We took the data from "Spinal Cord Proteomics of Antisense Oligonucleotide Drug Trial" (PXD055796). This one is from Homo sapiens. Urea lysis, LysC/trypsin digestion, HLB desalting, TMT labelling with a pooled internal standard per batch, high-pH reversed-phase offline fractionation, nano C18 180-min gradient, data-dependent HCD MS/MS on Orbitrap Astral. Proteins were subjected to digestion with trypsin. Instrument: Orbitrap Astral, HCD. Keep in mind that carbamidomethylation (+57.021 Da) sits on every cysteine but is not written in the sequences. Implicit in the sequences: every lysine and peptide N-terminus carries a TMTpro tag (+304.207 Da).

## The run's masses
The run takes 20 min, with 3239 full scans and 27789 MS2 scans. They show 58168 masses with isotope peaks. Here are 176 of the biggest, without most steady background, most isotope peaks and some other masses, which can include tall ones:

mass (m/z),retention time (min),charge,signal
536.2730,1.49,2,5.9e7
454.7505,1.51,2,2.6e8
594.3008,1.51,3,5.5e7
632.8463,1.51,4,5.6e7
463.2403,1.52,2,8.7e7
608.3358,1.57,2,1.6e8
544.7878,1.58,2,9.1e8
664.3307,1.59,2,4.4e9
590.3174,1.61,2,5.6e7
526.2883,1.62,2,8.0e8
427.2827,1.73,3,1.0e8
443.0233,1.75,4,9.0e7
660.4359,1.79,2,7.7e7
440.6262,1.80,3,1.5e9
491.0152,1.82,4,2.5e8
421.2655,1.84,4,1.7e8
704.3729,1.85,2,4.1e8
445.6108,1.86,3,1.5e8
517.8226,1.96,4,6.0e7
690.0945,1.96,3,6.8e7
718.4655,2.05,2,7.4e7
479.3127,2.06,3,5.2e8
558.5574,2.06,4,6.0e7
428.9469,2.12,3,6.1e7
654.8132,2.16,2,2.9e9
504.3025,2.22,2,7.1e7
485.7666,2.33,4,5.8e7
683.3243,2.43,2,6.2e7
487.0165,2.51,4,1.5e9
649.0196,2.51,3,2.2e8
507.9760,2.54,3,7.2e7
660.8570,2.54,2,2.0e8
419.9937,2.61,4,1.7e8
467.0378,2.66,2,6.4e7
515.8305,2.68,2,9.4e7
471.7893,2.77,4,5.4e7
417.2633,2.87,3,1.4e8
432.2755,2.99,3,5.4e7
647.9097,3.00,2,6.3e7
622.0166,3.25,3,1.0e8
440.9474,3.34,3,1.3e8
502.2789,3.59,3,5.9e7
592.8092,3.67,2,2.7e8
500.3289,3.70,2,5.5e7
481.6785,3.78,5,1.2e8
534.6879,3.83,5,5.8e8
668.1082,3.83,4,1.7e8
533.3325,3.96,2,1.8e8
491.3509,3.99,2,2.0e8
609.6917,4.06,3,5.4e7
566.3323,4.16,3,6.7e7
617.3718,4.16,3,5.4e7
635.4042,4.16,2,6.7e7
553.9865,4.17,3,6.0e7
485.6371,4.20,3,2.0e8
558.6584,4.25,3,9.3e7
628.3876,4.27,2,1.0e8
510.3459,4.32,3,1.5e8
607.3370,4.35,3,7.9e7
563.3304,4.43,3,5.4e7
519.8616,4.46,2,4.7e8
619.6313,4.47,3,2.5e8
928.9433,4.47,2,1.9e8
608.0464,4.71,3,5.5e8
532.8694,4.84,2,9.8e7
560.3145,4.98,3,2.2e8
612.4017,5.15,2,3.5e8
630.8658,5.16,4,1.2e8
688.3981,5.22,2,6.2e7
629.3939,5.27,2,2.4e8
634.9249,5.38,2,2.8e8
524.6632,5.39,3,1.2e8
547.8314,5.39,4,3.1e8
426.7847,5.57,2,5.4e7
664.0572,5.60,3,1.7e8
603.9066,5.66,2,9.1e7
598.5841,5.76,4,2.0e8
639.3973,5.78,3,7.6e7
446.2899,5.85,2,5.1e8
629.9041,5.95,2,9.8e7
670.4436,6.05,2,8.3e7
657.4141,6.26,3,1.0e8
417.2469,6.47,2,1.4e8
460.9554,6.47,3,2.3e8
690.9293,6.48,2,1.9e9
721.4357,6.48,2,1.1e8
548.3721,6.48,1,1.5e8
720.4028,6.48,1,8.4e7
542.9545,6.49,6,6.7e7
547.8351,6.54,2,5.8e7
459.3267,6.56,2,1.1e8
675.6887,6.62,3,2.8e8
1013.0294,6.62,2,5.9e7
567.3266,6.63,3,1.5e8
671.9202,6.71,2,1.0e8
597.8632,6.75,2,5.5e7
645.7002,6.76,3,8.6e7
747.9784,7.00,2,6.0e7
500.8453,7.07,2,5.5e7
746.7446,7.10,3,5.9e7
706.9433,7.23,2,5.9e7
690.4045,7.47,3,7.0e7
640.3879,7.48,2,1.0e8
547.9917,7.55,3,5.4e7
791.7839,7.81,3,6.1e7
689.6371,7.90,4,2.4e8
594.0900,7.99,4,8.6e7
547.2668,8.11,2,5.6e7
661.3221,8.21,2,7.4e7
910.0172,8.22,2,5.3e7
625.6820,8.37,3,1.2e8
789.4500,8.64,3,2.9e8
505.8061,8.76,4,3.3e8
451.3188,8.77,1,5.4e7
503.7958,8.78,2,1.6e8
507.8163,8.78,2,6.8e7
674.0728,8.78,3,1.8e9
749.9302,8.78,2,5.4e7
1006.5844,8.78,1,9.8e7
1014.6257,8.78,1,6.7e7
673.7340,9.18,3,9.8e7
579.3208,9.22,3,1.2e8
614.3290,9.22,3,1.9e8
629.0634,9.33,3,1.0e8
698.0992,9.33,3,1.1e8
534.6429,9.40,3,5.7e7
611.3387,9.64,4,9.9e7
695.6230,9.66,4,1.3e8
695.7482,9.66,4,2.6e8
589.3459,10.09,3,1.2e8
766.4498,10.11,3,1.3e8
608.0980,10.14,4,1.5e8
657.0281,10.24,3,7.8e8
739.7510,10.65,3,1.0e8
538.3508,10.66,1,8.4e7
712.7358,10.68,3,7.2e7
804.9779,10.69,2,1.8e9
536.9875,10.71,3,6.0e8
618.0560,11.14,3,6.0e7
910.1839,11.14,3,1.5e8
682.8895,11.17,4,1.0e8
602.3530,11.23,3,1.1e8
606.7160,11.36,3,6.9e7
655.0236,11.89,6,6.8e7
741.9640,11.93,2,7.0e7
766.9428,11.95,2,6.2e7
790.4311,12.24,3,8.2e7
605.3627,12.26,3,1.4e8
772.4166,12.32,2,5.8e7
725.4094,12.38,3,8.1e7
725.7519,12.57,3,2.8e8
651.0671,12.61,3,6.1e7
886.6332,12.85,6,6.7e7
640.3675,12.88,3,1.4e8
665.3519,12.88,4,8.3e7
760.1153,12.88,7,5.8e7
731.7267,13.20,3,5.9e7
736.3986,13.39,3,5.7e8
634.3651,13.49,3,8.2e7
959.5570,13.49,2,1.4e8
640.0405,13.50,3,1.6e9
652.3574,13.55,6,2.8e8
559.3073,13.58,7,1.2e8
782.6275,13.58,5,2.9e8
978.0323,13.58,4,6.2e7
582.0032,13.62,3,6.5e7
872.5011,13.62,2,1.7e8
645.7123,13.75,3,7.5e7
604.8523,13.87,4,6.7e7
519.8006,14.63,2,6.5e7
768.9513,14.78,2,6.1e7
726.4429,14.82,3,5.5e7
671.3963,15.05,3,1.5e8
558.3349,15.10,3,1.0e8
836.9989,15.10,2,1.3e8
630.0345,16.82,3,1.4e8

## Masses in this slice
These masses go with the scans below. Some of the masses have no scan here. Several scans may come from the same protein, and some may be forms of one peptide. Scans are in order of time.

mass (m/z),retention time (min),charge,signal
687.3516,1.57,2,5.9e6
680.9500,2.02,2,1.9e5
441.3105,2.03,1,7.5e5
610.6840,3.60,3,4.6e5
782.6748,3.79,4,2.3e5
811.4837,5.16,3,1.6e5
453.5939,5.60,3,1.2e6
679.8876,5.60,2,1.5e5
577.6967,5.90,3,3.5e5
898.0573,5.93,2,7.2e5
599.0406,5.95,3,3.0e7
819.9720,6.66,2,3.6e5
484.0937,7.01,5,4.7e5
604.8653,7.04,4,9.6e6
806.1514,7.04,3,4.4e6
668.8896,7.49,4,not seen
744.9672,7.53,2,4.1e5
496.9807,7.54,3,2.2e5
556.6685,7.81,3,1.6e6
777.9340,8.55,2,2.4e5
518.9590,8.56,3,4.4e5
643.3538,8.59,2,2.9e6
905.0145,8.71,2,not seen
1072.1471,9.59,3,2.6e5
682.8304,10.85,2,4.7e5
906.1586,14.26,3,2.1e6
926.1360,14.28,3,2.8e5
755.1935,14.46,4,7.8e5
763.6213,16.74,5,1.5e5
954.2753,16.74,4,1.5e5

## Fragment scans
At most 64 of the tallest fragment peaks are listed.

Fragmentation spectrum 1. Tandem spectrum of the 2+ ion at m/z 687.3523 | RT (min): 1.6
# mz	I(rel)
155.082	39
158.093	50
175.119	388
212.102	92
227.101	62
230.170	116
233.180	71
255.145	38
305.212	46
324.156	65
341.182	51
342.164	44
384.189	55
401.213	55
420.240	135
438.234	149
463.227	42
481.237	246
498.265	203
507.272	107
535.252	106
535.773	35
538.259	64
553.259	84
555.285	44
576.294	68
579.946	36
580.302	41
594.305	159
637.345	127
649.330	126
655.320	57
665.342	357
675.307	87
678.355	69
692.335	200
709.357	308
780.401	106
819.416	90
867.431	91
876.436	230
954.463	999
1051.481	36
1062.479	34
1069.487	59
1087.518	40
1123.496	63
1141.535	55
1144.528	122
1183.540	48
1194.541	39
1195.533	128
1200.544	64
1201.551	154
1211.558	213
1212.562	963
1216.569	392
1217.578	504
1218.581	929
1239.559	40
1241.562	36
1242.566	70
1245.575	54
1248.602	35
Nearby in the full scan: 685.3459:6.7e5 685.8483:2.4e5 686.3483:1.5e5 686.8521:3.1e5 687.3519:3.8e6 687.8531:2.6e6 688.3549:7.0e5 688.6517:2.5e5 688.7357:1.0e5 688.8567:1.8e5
Best candidate: DSSAPGGPPER (confidence 0.99)
What each peak is: 155.082 = PG internal; 158.093 = y1-NH3+; 175.119 = y1+; 212.102 = PGG internal; 227.101 = PE internal; 305.212 = cleaved tag; 324.156 = PPE internal; 384.189 = y3-NH3+; 401.213 = y3+; 420.240 = b1+; 481.237 = y4-NH3+; 498.265 = y4+; 507.272 = b2+; 535.252 = PGGPPE internal; 538.259 = y5-NH3+; 555.285 = y5+; 576.294 = b3-H2O+; 594.305 = b3+; 637.345 = a4+; 665.342 = b4+; 692.335 = y7-NH3+; 709.357 = y7+; 780.401 = y8+; 819.416 = b6+; 867.431 = y9+; 876.436 = b7+; 954.463 = y10+

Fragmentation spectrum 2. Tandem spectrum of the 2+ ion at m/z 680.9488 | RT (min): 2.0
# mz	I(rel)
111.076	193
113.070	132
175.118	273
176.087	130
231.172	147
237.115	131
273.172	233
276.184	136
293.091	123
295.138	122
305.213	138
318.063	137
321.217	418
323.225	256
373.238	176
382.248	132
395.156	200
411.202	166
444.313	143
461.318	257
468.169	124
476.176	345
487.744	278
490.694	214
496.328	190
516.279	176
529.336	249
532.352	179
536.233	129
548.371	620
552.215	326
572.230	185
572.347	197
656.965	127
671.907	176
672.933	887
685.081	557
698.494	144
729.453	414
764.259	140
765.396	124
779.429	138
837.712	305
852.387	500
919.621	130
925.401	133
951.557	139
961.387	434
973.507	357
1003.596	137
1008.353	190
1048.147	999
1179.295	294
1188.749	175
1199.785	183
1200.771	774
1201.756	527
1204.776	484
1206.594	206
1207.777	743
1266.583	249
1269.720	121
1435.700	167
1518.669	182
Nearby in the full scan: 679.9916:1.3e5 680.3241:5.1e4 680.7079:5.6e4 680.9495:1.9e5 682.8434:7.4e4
Best candidate: RAPLAPK (confidence 0.80); alternatively other (confidence 0.20)
What each peak is: 305.213 = cleaved tag; 461.318 = b1+; 532.352 = b2+; 548.371 = y2+

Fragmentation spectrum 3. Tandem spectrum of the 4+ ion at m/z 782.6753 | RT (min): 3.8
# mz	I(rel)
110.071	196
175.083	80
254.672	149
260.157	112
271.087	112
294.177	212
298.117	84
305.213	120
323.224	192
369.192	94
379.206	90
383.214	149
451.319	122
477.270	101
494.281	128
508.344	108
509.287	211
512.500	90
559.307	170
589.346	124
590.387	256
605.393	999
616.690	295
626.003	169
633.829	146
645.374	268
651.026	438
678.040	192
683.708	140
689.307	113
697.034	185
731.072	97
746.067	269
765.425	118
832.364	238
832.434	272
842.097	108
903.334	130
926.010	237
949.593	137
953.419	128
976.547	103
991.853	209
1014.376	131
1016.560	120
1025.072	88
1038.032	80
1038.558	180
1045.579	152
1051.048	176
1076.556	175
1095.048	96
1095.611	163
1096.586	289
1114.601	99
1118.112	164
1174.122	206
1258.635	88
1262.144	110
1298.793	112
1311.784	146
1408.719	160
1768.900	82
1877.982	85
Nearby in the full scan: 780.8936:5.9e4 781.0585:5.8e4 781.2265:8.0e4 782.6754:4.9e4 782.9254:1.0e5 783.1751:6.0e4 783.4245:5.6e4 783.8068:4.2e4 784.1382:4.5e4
Best candidate: YKKPECQSDWQCPGK (confidence 0.99)
What each peak is: 254.672 = y2++; 305.213 = cleaved tag; 383.214 = y4++; 451.319 = y1+; 508.344 = y2+; 605.393 = y3+; 645.374 = b8+++; 683.708 = b9+++; 765.425 = y4+; 1016.560 = b9-NH3++; 1025.072 = b9++; 1118.112 = b10++; 1262.144 = b12++

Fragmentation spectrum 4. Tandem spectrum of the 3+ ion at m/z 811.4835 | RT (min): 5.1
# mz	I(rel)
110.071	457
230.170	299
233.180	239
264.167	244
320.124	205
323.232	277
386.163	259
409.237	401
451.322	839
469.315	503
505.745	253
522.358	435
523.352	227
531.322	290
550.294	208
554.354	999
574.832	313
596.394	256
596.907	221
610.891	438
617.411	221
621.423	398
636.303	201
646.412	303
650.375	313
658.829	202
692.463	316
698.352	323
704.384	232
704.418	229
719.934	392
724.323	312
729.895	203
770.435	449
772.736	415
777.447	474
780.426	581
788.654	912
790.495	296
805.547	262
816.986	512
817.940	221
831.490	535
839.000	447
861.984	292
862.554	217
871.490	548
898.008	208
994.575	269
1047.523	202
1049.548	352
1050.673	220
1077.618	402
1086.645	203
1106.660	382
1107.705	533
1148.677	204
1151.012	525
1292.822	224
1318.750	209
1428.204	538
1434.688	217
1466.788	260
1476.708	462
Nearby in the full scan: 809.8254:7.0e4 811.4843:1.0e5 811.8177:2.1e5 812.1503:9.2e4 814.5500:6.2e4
Best candidate: KAEIGIAM[Oxidation]GSGTAVAK (confidence 0.99)
What each peak is: 451.322 = y1+; 522.358 = y2+; 554.354 = b5++; 610.891 = b6++; 621.423 = y3+; 646.412 = b7++; 692.463 = y4+; 719.934 = b8++; 861.984 = b12-H2O++; 898.008 = b13-NH3++; 994.575 = y8+; 1050.673 = b4+; 1077.618 = y9-CH4SO+; 1107.705 = b5+

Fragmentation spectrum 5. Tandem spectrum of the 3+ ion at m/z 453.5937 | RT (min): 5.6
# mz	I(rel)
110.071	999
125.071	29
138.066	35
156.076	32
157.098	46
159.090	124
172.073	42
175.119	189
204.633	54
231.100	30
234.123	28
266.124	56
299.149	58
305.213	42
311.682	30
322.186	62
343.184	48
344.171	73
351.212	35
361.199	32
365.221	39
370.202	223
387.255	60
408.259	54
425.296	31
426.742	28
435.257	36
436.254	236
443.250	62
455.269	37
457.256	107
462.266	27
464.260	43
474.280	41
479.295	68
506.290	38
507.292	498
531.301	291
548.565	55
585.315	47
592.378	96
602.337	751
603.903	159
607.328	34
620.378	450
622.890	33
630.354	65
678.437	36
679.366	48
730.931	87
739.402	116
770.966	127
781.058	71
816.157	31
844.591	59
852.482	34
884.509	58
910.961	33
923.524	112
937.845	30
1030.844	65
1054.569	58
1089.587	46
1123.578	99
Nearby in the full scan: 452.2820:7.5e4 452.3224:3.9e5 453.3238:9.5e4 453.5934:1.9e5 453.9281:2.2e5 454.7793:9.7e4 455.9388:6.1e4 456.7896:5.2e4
Best candidate: MALHAGLWR (confidence 0.99)
What each peak is: 110.071 = imm(H); 159.090 = imm(W); 175.119 = y1+; 266.124 = HAG internal; 305.213 = cleaved tag; 322.186 = ALH internal; 344.171 = y2-NH3+; 361.199 = y2+; 370.202 = y6++; 408.259 = a1+; 426.742 = y7++; 436.254 = b1+; 443.250 = b6++; 457.256 = y3-NH3+; 462.266 = y8++; 474.280 = y3+; 479.295 = a2+; 507.292 = b2+; 531.301 = y4+; 585.315 = y5-NH3+; 592.378 = a3+; 602.337 = y5+; 620.378 = b3+; 739.402 = y6+; 852.482 = y7+; 923.524 = y8+

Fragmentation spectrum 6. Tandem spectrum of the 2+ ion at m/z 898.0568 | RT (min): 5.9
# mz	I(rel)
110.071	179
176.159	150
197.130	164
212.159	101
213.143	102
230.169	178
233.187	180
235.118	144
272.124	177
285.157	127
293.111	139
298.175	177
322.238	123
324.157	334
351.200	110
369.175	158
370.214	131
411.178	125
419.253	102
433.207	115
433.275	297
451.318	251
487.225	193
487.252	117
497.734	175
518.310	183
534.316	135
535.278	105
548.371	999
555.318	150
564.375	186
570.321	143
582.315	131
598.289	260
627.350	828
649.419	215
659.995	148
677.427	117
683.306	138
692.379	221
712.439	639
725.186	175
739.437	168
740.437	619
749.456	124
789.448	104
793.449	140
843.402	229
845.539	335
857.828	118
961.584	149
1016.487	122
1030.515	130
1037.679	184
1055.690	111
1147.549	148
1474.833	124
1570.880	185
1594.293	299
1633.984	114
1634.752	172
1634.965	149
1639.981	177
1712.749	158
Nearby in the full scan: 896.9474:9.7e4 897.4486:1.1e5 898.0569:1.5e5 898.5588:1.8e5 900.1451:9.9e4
Best candidate: QHGIPIPVTPK (confidence 0.99)
What each peak is: 110.071 = imm(H); 298.175 = PVT internal; 419.253 = b5++; 433.275 = b1+; 451.318 = y1+; 548.371 = y2+; 627.350 = b3+; 649.419 = y3+; 712.439 = a4+; 740.437 = b4+; 845.539 = y5+; 1037.679 = y7-H2O+; 1055.690 = y7+

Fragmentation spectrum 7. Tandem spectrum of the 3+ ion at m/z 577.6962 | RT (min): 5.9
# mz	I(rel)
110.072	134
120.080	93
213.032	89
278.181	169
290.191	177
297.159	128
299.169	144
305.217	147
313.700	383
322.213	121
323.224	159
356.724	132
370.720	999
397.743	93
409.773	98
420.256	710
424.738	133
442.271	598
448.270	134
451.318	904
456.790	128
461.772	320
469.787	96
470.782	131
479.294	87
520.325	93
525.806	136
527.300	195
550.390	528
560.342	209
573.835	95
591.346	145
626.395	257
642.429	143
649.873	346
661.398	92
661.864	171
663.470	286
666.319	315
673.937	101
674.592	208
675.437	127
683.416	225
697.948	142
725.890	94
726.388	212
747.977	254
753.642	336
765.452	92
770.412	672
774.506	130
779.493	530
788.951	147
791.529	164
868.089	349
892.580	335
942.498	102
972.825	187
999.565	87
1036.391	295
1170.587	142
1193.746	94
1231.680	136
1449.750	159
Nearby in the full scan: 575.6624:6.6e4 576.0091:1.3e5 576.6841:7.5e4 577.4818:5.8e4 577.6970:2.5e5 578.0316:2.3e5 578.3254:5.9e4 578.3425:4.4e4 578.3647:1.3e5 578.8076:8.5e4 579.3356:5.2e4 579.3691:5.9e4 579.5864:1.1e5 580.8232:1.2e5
Best candidate: HLANVTQLVK (confidence 0.99)
What each peak is: 110.072 = imm(H); 278.181 = b2++; 299.169 = LAN internal; 313.700 = b3++; 370.720 = b4++; 420.256 = b5++; 442.271 = b1+; 451.318 = y1+; 461.772 = b6-H2O++; 470.782 = b6++; 525.806 = b7-H2O++; 550.390 = y2+; 591.346 = b8++; 626.395 = b3+; 663.470 = y3+; 774.506 = y4-NH3+; 791.529 = y4+; 892.580 = y5+

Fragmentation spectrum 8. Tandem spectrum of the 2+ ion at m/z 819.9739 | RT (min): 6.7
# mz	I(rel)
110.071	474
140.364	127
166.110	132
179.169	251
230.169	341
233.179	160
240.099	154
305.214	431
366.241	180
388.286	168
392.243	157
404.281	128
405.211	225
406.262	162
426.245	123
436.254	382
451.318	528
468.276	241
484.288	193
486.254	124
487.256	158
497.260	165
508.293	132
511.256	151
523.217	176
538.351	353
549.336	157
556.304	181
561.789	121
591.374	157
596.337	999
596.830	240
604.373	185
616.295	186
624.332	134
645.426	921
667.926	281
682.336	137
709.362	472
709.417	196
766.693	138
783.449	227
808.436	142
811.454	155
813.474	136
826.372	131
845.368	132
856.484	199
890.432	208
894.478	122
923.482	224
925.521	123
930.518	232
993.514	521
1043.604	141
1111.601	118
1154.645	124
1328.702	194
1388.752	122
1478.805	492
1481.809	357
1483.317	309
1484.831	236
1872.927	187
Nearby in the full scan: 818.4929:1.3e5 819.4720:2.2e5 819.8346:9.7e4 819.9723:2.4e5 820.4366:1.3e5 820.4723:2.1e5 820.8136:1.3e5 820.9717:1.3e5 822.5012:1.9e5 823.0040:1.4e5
Best candidate: YQIFSGTSK (confidence 0.99)
What each peak is: 305.214 = cleaved tag; 405.211 = IFSG internal; 451.318 = y1+; 468.276 = b1+; 538.351 = y2+; 596.337 = b2+; 709.417 = b3+; 783.449 = y5+; 811.454 = prec-NH3++; 856.484 = b4+; 930.518 = y6+; 1043.604 = y7+

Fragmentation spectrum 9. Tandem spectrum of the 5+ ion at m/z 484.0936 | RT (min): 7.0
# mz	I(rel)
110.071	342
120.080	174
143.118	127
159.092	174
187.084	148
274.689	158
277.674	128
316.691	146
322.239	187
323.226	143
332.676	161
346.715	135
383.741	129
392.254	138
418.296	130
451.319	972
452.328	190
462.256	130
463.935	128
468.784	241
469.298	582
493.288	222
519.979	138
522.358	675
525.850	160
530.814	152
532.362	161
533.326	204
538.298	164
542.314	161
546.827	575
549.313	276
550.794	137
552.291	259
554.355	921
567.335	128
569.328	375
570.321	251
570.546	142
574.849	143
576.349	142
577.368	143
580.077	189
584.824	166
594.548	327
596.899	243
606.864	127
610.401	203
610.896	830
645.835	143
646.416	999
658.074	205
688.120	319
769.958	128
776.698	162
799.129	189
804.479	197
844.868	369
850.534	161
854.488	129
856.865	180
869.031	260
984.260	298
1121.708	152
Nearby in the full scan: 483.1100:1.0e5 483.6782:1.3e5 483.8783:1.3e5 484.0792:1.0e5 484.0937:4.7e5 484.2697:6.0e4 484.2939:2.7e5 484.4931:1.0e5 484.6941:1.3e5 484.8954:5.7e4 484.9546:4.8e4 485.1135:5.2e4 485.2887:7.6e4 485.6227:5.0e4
Compared with scan 4, the neutral mass is about 16.00 Da lighter. Shared peaks include scan 4's b5++, b6++, b7++, y1+ and y2+.
Best candidate: KAEIGIAMGSGTAVAK (confidence 0.99)
What each peak is: 451.319 = y1+; 469.298 = b3++; 522.358 = y2+; 525.850 = b4++; 554.355 = b5++; 610.896 = b6++; 646.416 = b7++; 850.534 = y6+; 854.488 = b12-NH3++

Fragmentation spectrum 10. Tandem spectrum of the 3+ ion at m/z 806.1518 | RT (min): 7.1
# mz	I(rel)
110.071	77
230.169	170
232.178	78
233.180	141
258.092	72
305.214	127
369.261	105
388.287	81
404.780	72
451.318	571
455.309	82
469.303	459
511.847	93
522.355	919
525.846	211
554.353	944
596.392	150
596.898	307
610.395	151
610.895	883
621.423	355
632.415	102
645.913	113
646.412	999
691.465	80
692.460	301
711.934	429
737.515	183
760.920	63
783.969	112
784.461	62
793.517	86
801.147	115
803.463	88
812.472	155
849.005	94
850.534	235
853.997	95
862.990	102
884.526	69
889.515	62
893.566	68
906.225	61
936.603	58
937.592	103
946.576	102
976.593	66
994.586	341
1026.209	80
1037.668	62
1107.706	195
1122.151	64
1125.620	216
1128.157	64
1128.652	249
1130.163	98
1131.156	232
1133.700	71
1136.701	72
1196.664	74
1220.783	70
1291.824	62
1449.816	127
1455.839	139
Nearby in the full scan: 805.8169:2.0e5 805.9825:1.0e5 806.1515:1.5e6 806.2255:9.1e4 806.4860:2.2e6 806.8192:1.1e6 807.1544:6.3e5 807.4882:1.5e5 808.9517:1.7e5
The same neutral mass as scan 9, in a different charge state and at about the same time. Shared peaks include scan 9's b3++, b4++, b5++, b6++, b7++, y1+, y2+ and y6+.
Best candidate: KAEIGIAMGSGTAVAK (confidence 0.99)
What each peak is: 305.214 = cleaved tag; 369.261 = b1++; 404.780 = b2++; 451.318 = y1+; 469.303 = b3++; 522.355 = y2+; 525.846 = b4++; 554.353 = b5++; 610.895 = b6++; 621.423 = y3+; 646.412 = b7++; 692.460 = y4+; 711.934 = b8++; 737.515 = b1+; 783.969 = b10++; 793.517 = y5+; 803.463 = b11-H2O++; 812.472 = b11++; 850.534 = y6+; 853.997 = b12-H2O++; 862.990 = b12++; 889.515 = b13-H2O++; 937.592 = b3+; 994.586 = y8+; 1107.706 = b5+; 1125.620 = y9+; 1196.664 = y10+; 1220.783 = b6+; 1291.824 = b7+

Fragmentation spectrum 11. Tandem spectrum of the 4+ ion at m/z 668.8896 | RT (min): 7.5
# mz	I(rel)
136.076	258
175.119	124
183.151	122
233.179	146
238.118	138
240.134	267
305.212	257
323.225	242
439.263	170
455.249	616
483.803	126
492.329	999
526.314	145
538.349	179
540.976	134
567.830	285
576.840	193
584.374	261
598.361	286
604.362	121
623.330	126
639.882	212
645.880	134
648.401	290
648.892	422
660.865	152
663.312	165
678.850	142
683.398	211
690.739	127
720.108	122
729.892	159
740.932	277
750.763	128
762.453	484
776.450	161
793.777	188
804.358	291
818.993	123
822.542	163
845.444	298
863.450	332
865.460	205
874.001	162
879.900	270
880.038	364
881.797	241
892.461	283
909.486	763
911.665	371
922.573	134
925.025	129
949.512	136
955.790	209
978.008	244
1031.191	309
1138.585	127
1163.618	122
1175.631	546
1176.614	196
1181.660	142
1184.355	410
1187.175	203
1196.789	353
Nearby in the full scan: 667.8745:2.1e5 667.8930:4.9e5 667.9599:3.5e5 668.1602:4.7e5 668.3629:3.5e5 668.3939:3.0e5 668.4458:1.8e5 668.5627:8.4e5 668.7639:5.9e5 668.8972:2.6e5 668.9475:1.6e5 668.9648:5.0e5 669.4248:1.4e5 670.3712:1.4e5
Best candidate: FKVPSEPSALVPESAPRPR (confidence 0.90)
What each peak is: 175.119 = y1+; 305.212 = cleaved tag; 455.249 = y8++; 492.329 = b3++; 584.374 = b5++; 639.882 = b6-H2O++; 648.892 = b6++; 683.398 = y6+; 740.932 = b8++; 776.450 = b9++; 845.444 = y16++; 874.001 = b11-NH3++; 892.461 = y8-NH3+; 909.486 = y8+; 1175.631 = y11-NH3+

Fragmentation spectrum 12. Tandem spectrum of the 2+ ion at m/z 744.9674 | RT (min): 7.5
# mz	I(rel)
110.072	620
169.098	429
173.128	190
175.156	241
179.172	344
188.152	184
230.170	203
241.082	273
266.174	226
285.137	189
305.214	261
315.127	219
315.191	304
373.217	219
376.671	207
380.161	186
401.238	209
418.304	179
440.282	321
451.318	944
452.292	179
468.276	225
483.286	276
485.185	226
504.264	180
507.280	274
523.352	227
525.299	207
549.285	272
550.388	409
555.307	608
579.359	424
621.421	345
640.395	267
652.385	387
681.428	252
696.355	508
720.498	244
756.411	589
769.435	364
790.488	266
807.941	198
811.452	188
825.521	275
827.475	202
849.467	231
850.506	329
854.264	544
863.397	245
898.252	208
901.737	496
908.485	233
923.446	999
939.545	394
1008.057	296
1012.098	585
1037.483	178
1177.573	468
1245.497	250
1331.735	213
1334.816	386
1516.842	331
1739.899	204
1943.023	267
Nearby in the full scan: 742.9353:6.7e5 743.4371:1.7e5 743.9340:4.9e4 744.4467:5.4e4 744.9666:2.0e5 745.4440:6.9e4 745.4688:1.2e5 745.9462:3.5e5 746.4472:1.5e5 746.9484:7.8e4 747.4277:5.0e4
Best candidate: YSLTVAVK (confidence 0.99)
What each peak is: 305.214 = cleaved tag; 401.238 = SLTV internal; 440.282 = a1+; 451.318 = y1+; 468.276 = b1+; 550.388 = y2+; 555.307 = b2+; 621.421 = y3+; 640.395 = a3+; 720.498 = y4+; 769.435 = b4+; 850.506 = b5-H2O+; 939.545 = b6+

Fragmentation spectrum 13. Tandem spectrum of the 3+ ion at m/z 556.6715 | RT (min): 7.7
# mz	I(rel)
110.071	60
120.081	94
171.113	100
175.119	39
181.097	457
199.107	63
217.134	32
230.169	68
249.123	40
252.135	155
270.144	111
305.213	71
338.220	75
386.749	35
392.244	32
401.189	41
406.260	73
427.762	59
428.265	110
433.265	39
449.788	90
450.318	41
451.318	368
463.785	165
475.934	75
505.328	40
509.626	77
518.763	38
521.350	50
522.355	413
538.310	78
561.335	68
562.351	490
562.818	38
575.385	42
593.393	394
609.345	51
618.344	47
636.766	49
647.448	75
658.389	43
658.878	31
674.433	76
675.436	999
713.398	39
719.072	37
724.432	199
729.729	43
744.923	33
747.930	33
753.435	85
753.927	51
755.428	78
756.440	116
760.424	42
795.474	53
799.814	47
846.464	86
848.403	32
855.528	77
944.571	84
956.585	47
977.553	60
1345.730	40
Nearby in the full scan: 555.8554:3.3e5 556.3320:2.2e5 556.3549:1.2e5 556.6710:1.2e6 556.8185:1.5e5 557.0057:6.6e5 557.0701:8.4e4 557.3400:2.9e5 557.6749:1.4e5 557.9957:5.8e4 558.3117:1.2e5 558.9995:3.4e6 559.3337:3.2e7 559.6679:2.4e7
Best candidate: TVGLPTAMAAK (confidence 0.99)
What each peak is: 171.113 = GL internal; 181.097 = PT-H2O internal; 199.107 = PT internal; 252.135 = PTA-H2O internal; 270.144 = PTA internal; 305.213 = cleaved tag; 406.260 = b1+; 451.318 = y1+; 505.328 = b2+; 522.355 = y2+; 562.351 = b3+; 575.385 = y3-H2O+; 593.393 = y3+; 675.436 = b4+; 724.432 = y4+; 795.474 = y5+; 855.528 = b6-H2O+; 944.571 = b7+

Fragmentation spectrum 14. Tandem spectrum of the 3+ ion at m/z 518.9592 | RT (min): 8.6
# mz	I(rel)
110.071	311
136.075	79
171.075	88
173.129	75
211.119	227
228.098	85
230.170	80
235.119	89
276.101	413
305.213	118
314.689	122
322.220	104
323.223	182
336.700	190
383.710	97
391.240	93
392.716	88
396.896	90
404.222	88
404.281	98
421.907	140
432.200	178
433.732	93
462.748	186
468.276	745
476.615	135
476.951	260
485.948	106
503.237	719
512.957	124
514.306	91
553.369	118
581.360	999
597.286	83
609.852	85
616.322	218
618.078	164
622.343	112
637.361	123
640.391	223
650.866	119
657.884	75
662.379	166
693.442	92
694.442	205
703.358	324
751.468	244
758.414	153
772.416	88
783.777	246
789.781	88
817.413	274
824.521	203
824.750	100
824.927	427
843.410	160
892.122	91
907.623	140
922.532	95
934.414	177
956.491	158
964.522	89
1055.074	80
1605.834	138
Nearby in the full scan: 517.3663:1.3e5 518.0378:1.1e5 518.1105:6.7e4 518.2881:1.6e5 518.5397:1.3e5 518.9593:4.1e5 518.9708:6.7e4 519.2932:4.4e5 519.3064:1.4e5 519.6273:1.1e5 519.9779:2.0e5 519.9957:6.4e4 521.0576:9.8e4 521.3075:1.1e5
Best candidate: YLLGTSLARPC (confidence 0.99)
What each peak is: 136.075 = imm(Y); 276.101 = y2+; 305.213 = cleaved tag; 432.200 = y3+; 468.276 = b1+; 503.237 = y4+; 512.957 = prec-H2O+++; 553.369 = a2+; 581.360 = b2+; 616.322 = y5+; 640.391 = b9++; 694.442 = b3+; 703.358 = y6+; 751.468 = b4+; 843.410 = y8-H2O+; 956.491 = y9-H2O+

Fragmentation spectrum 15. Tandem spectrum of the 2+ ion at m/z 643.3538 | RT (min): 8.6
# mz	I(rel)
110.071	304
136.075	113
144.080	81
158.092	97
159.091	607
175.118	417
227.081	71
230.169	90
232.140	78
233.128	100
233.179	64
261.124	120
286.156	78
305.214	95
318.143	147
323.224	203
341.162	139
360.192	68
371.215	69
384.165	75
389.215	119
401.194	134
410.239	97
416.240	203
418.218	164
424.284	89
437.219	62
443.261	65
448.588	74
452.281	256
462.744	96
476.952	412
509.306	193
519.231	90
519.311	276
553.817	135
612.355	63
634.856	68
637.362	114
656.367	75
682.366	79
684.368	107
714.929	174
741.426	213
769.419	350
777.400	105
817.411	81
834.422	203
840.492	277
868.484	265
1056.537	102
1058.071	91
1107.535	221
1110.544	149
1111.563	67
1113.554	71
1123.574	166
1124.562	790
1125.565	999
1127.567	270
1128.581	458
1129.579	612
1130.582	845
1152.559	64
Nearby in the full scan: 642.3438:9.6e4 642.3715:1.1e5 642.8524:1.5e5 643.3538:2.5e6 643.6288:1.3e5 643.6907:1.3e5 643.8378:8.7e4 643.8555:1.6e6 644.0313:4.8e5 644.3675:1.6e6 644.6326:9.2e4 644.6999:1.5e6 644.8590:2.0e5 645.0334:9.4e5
Best candidate: FGPYVWGR (confidence 0.99)
What each peak is: 136.075 = imm(Y); 158.092 = y1-NH3+; 159.091 = imm(W); 175.118 = y1+; 232.140 = y2+; 305.214 = cleaved tag; 318.143 = GPY internal; 360.192 = PYV internal; 401.194 = y3-NH3+; 418.218 = y3+; 424.284 = a1+; 452.281 = b1+; 509.306 = b2+; 741.426 = a4+; 769.419 = b4+; 777.400 = y6+; 834.422 = y7+; 840.492 = a5+; 868.484 = b5+

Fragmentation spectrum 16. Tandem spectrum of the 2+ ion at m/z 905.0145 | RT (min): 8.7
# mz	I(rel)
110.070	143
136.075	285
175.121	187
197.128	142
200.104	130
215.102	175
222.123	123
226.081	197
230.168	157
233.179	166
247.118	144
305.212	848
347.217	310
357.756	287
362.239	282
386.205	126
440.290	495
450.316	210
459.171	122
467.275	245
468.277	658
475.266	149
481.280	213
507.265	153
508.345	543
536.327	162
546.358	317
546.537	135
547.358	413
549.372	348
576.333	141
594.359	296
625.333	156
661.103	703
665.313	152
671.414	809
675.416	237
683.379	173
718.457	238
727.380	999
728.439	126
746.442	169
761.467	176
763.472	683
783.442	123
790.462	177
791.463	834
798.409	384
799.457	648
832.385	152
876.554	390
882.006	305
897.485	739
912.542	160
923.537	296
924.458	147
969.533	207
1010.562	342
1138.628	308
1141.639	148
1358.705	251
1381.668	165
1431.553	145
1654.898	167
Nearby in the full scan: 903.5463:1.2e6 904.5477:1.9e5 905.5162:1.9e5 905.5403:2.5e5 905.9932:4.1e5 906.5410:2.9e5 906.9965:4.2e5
Best candidate: YMQAVIQYGK (confidence 0.99)
What each peak is: 136.075 = imm(Y); 305.212 = cleaved tag; 440.290 = a1+; 468.277 = b1+; 508.345 = y2+; 671.414 = y3+; 727.380 = b3+; 798.409 = b4+; 799.457 = y4+; 897.485 = b5+; 912.542 = y5+; 1010.562 = b6+; 1138.628 = b7+; 1358.705 = b9+

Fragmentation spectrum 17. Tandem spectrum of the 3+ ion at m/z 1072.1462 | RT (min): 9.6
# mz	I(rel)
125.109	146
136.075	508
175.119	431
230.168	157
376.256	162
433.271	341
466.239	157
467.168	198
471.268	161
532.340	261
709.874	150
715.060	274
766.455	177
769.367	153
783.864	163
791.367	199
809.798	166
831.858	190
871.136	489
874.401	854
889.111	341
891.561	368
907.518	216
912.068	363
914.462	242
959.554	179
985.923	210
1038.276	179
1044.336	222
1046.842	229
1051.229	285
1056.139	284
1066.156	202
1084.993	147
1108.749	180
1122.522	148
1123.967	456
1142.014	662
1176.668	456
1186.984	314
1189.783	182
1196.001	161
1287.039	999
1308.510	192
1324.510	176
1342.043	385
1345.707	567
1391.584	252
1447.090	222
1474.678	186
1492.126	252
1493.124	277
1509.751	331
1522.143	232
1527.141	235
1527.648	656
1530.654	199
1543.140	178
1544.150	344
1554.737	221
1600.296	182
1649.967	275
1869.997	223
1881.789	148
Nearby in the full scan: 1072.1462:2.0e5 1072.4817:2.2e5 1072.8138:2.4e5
Best candidate: QVYEEEYGSSLEDDVVGDTSGYYQR with a sodium ion in place of a proton (+21.982 Da) (unlocalised) (confidence 0.35); alternatively other (confidence 0.65)
What each peak is: 136.075 = imm(Y); 175.119 = y1+; 433.271 = b1+; 466.239 = y3+; 532.340 = b2+; 874.401 = y7+; 1066.156 = prec-H2O+++; 1186.984 = y21-H2O++; 1196.001 = y21++; 1342.043 = y23++; 1391.584 = y24++

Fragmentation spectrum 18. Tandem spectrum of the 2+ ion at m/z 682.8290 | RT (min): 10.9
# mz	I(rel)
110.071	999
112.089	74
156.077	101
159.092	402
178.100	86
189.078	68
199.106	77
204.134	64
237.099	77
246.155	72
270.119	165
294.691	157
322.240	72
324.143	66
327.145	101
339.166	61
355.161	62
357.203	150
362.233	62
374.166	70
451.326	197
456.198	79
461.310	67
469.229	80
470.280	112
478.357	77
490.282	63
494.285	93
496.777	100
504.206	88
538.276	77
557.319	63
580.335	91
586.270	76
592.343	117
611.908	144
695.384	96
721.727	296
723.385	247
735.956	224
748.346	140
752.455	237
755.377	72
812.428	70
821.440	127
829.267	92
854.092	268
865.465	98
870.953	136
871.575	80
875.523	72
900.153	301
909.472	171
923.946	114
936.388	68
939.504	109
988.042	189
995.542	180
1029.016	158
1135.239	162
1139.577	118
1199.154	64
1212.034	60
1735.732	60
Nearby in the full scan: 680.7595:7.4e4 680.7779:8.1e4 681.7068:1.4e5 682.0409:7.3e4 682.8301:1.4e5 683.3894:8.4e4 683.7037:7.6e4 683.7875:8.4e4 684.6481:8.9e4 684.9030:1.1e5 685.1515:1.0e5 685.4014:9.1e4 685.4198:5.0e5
Best candidate: unidentified

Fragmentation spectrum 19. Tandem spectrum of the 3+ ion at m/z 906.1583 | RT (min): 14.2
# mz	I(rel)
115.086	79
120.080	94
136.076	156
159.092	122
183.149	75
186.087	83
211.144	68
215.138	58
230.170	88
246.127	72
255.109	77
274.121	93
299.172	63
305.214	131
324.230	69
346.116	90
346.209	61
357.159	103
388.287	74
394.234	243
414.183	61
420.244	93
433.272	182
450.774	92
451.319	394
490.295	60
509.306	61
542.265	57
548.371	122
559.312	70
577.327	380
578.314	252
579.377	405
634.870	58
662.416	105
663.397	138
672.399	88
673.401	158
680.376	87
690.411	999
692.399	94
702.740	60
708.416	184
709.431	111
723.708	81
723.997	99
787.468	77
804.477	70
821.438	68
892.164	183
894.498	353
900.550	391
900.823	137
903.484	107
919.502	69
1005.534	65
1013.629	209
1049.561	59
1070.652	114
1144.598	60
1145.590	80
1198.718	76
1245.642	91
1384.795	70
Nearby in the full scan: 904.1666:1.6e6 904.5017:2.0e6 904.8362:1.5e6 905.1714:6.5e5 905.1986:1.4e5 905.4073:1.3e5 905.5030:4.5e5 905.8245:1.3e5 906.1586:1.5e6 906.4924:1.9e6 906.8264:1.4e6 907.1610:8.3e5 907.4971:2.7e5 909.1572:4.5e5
Best candidate: QGSLPLLGQCLTSYWEQK (confidence 0.99)
What each peak is: 136.076 = imm(Y); 159.092 = imm(W); 183.149 = LP-CO internal; 186.087 = GQ internal; 211.144 = LP internal; 215.138 = LT internal; 246.127 = CL-CO internal; 274.121 = CL internal; 299.172 = LGQ internal; 305.214 = cleaved tag; 324.230 = LPL internal; 346.116 = GQC internal; 433.272 = b1+; 451.319 = y1+; 490.295 = b2+; 509.306 = PLLGQ internal; 559.312 = b3-H2O+; 577.327 = b3+; 579.377 = y2+; 662.416 = a4+; 672.399 = b4-H2O+; 690.411 = b4+; 708.416 = y3+; 787.468 = b5+; 894.498 = y4+; 900.550 = b6+; 1005.534 = y14-NH3++; 1013.629 = b7+; 1070.652 = b8+; 1144.598 = y6+; 1198.718 = b9+; 1245.642 = y7+

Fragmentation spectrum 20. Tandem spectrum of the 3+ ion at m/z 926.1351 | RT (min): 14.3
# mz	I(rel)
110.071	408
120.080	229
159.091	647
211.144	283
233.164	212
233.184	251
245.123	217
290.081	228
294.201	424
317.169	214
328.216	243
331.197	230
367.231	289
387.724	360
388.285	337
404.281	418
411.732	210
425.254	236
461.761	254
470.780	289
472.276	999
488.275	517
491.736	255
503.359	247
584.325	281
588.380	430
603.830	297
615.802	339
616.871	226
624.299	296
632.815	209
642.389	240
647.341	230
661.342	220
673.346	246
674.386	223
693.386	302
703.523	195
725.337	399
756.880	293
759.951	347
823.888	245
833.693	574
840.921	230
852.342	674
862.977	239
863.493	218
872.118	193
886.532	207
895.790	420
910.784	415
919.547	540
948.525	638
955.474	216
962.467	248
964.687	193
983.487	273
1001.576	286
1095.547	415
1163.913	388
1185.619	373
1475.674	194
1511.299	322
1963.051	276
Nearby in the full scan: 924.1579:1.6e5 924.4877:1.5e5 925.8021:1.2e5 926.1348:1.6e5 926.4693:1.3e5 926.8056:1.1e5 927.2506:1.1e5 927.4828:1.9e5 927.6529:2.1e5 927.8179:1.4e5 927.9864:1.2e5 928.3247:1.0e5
Best candidate: VTMGCEIFSMWQNLGEHK via the M+1 peak (confidence 0.75); alternatively other (confidence 0.25)
What each peak is: 110.071 = imm(H); 120.080 = imm(F); 159.091 = imm(W); 387.724 = y4++; 404.281 = b1+; 588.380 = y2+; 693.386 = b4+; 840.921 = y11++; 1001.576 = y6+; 1095.547 = b7+

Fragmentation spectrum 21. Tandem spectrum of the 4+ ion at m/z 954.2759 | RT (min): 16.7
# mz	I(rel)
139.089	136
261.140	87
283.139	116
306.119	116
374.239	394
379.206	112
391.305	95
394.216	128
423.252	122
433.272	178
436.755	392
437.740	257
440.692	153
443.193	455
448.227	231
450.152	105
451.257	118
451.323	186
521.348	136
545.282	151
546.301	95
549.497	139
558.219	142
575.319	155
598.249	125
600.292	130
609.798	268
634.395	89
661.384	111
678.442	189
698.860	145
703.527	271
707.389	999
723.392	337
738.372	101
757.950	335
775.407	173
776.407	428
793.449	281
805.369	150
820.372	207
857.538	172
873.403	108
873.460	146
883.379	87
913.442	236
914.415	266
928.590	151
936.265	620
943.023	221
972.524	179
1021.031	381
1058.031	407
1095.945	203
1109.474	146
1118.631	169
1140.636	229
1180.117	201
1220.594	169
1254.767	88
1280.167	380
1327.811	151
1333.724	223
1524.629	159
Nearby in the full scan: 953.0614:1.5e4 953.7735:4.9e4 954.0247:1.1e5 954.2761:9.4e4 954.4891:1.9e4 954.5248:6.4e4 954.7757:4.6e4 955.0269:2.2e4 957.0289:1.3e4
Best candidate: QDLDPVMDLLALYQGHLANFPDIIHVQK via the M+2 peak (confidence 0.90)
What each peak is: 379.206 = GHLA internal; 433.272 = b1+; 443.193 = DPVM internal; 451.323 = y1+; 521.348 = y6++; 661.384 = b3+; 678.442 = y3+; 757.950 = y10++; 776.407 = b4+; 793.449 = y11++; 873.460 = b5+; 928.590 = y5+; 972.524 = b6+; 1140.636 = y17-NH3++; 1280.167 = b20++

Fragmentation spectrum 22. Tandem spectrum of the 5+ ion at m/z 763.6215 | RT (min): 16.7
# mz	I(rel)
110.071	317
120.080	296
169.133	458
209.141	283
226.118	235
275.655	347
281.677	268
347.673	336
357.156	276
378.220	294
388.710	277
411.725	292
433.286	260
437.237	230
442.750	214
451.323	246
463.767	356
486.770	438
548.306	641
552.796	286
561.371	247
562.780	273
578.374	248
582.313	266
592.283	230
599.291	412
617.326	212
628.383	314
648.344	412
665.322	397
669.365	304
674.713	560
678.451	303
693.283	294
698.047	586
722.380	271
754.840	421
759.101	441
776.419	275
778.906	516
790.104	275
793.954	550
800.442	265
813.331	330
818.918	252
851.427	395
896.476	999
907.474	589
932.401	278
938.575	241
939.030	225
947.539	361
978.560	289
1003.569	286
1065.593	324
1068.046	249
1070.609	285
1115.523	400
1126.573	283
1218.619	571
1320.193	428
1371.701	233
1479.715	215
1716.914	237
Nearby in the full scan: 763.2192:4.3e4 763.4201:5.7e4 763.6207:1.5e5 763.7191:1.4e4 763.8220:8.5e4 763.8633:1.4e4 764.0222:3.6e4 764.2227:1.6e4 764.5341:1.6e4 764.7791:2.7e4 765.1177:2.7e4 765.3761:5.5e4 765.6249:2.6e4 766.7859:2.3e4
Best candidate: QDLDPVMDLLALYQGHLANFPDIIHVQK via the M+2 peak (confidence 0.50); alternatively QDLDPVMDLLALYQGHLAN[Deamidated]FPDIIHVQK via the M+1 peak (confidence 0.10); alternatively other (confidence 0.40)
What each peak is, taking the likeliest candidate: 110.071 = imm(H); 120.080 = imm(F); 281.677 = y2-NH3++; 451.323 = y1+; 548.306 = b2+; 561.371 = y2-H2O+; 678.451 = y3+; 776.419 = b4+; 790.104 = y18+++; 947.539 = y22+++; 1218.619 = b8+; 1320.193 = b21-NH3++

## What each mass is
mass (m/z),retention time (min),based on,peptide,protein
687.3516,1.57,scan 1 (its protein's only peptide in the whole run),DSSAPGGPPER,LNPK (rests on one peptide)
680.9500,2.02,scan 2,RAPLAPK (uncertain),"AASS, if the peptide is right"
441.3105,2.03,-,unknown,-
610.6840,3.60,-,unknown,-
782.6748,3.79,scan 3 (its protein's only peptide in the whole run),YKKPECQSDWQCPGK,SLPI (rests on one peptide)
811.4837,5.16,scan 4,KAEIGIAM[Oxidation]GSGTAVAK,ATP2A2 (or a close relative)
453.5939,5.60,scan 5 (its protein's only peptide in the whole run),MALHAGLWR,CACNG7 (rests on one peptide)
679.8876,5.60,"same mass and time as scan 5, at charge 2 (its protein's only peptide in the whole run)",MALHAGLWR,CACNG7 (rests on one peptide)
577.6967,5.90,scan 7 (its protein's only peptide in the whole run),HLANVTQLVK,TRIM27 (rests on one peptide)
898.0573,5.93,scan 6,QHGIPIPVTPK,ASS1
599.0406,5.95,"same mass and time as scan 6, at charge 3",QHGIPIPVTPK,ASS1
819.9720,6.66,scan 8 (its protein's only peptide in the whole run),YQIFSGTSK,NMI (rests on one peptide)
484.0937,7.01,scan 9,KAEIGIAMGSGTAVAK,ATP2A2 (or a close relative)
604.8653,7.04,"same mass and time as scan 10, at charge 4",KAEIGIAMGSGTAVAK,ATP2A2 (or a close relative)
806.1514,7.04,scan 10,KAEIGIAMGSGTAVAK,ATP2A2 (or a close relative)
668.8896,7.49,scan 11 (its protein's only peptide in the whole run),FKVPSEPSALVPESAPRPR,NACAD (rests on one peptide)
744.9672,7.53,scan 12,YSLTVAVK,ABL2 (or a close relative)
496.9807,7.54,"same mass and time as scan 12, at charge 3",YSLTVAVK,ABL2 (or a close relative)
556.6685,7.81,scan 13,TVGLPTAMAAK,AASS
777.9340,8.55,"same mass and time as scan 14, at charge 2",YLLGTSLARPC,ASS1
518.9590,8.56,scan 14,YLLGTSLARPC,ASS1
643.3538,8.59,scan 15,FGPYVWGR,RNPEP
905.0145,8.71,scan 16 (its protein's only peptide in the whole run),YMQAVIQYGK,FKBP5 (rests on one peptide)
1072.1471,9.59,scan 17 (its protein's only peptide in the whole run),QVYEEEYGSSLEDDVVGDTSGYYQR with a sodium ion in place of a proton (+21.982 Da); the site is not settled (only a guess),"ANXA5, if the peptide is right (rests on one peptide)"
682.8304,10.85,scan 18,unknown,-
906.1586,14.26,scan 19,QGSLPLLGQCLTSYWEQK,FCSK
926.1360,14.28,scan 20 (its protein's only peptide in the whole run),VTMGCEIFSMWQNLGEHK via the M+1 peak (uncertain),"DOCK4, if the peptide is right (rests on one peptide)"
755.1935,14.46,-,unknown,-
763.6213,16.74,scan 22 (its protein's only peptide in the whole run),QDLDPVMDLLALYQGHLANFPDIIHVQK via the M+2 peak (uncertain),"SNX18, if the peptide is right (rests on one peptide)"
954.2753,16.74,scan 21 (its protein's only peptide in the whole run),QDLDPVMDLLALYQGHLANFPDIIHVQK via the M+2 peak,SNX18 (rests on one peptide)

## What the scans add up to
- Scans 6 and 14: 2 peptides of Argininosuccinate synthase (ASS1, P00966). These scans cover residues 87-97 and 166-176 of its 412 residues.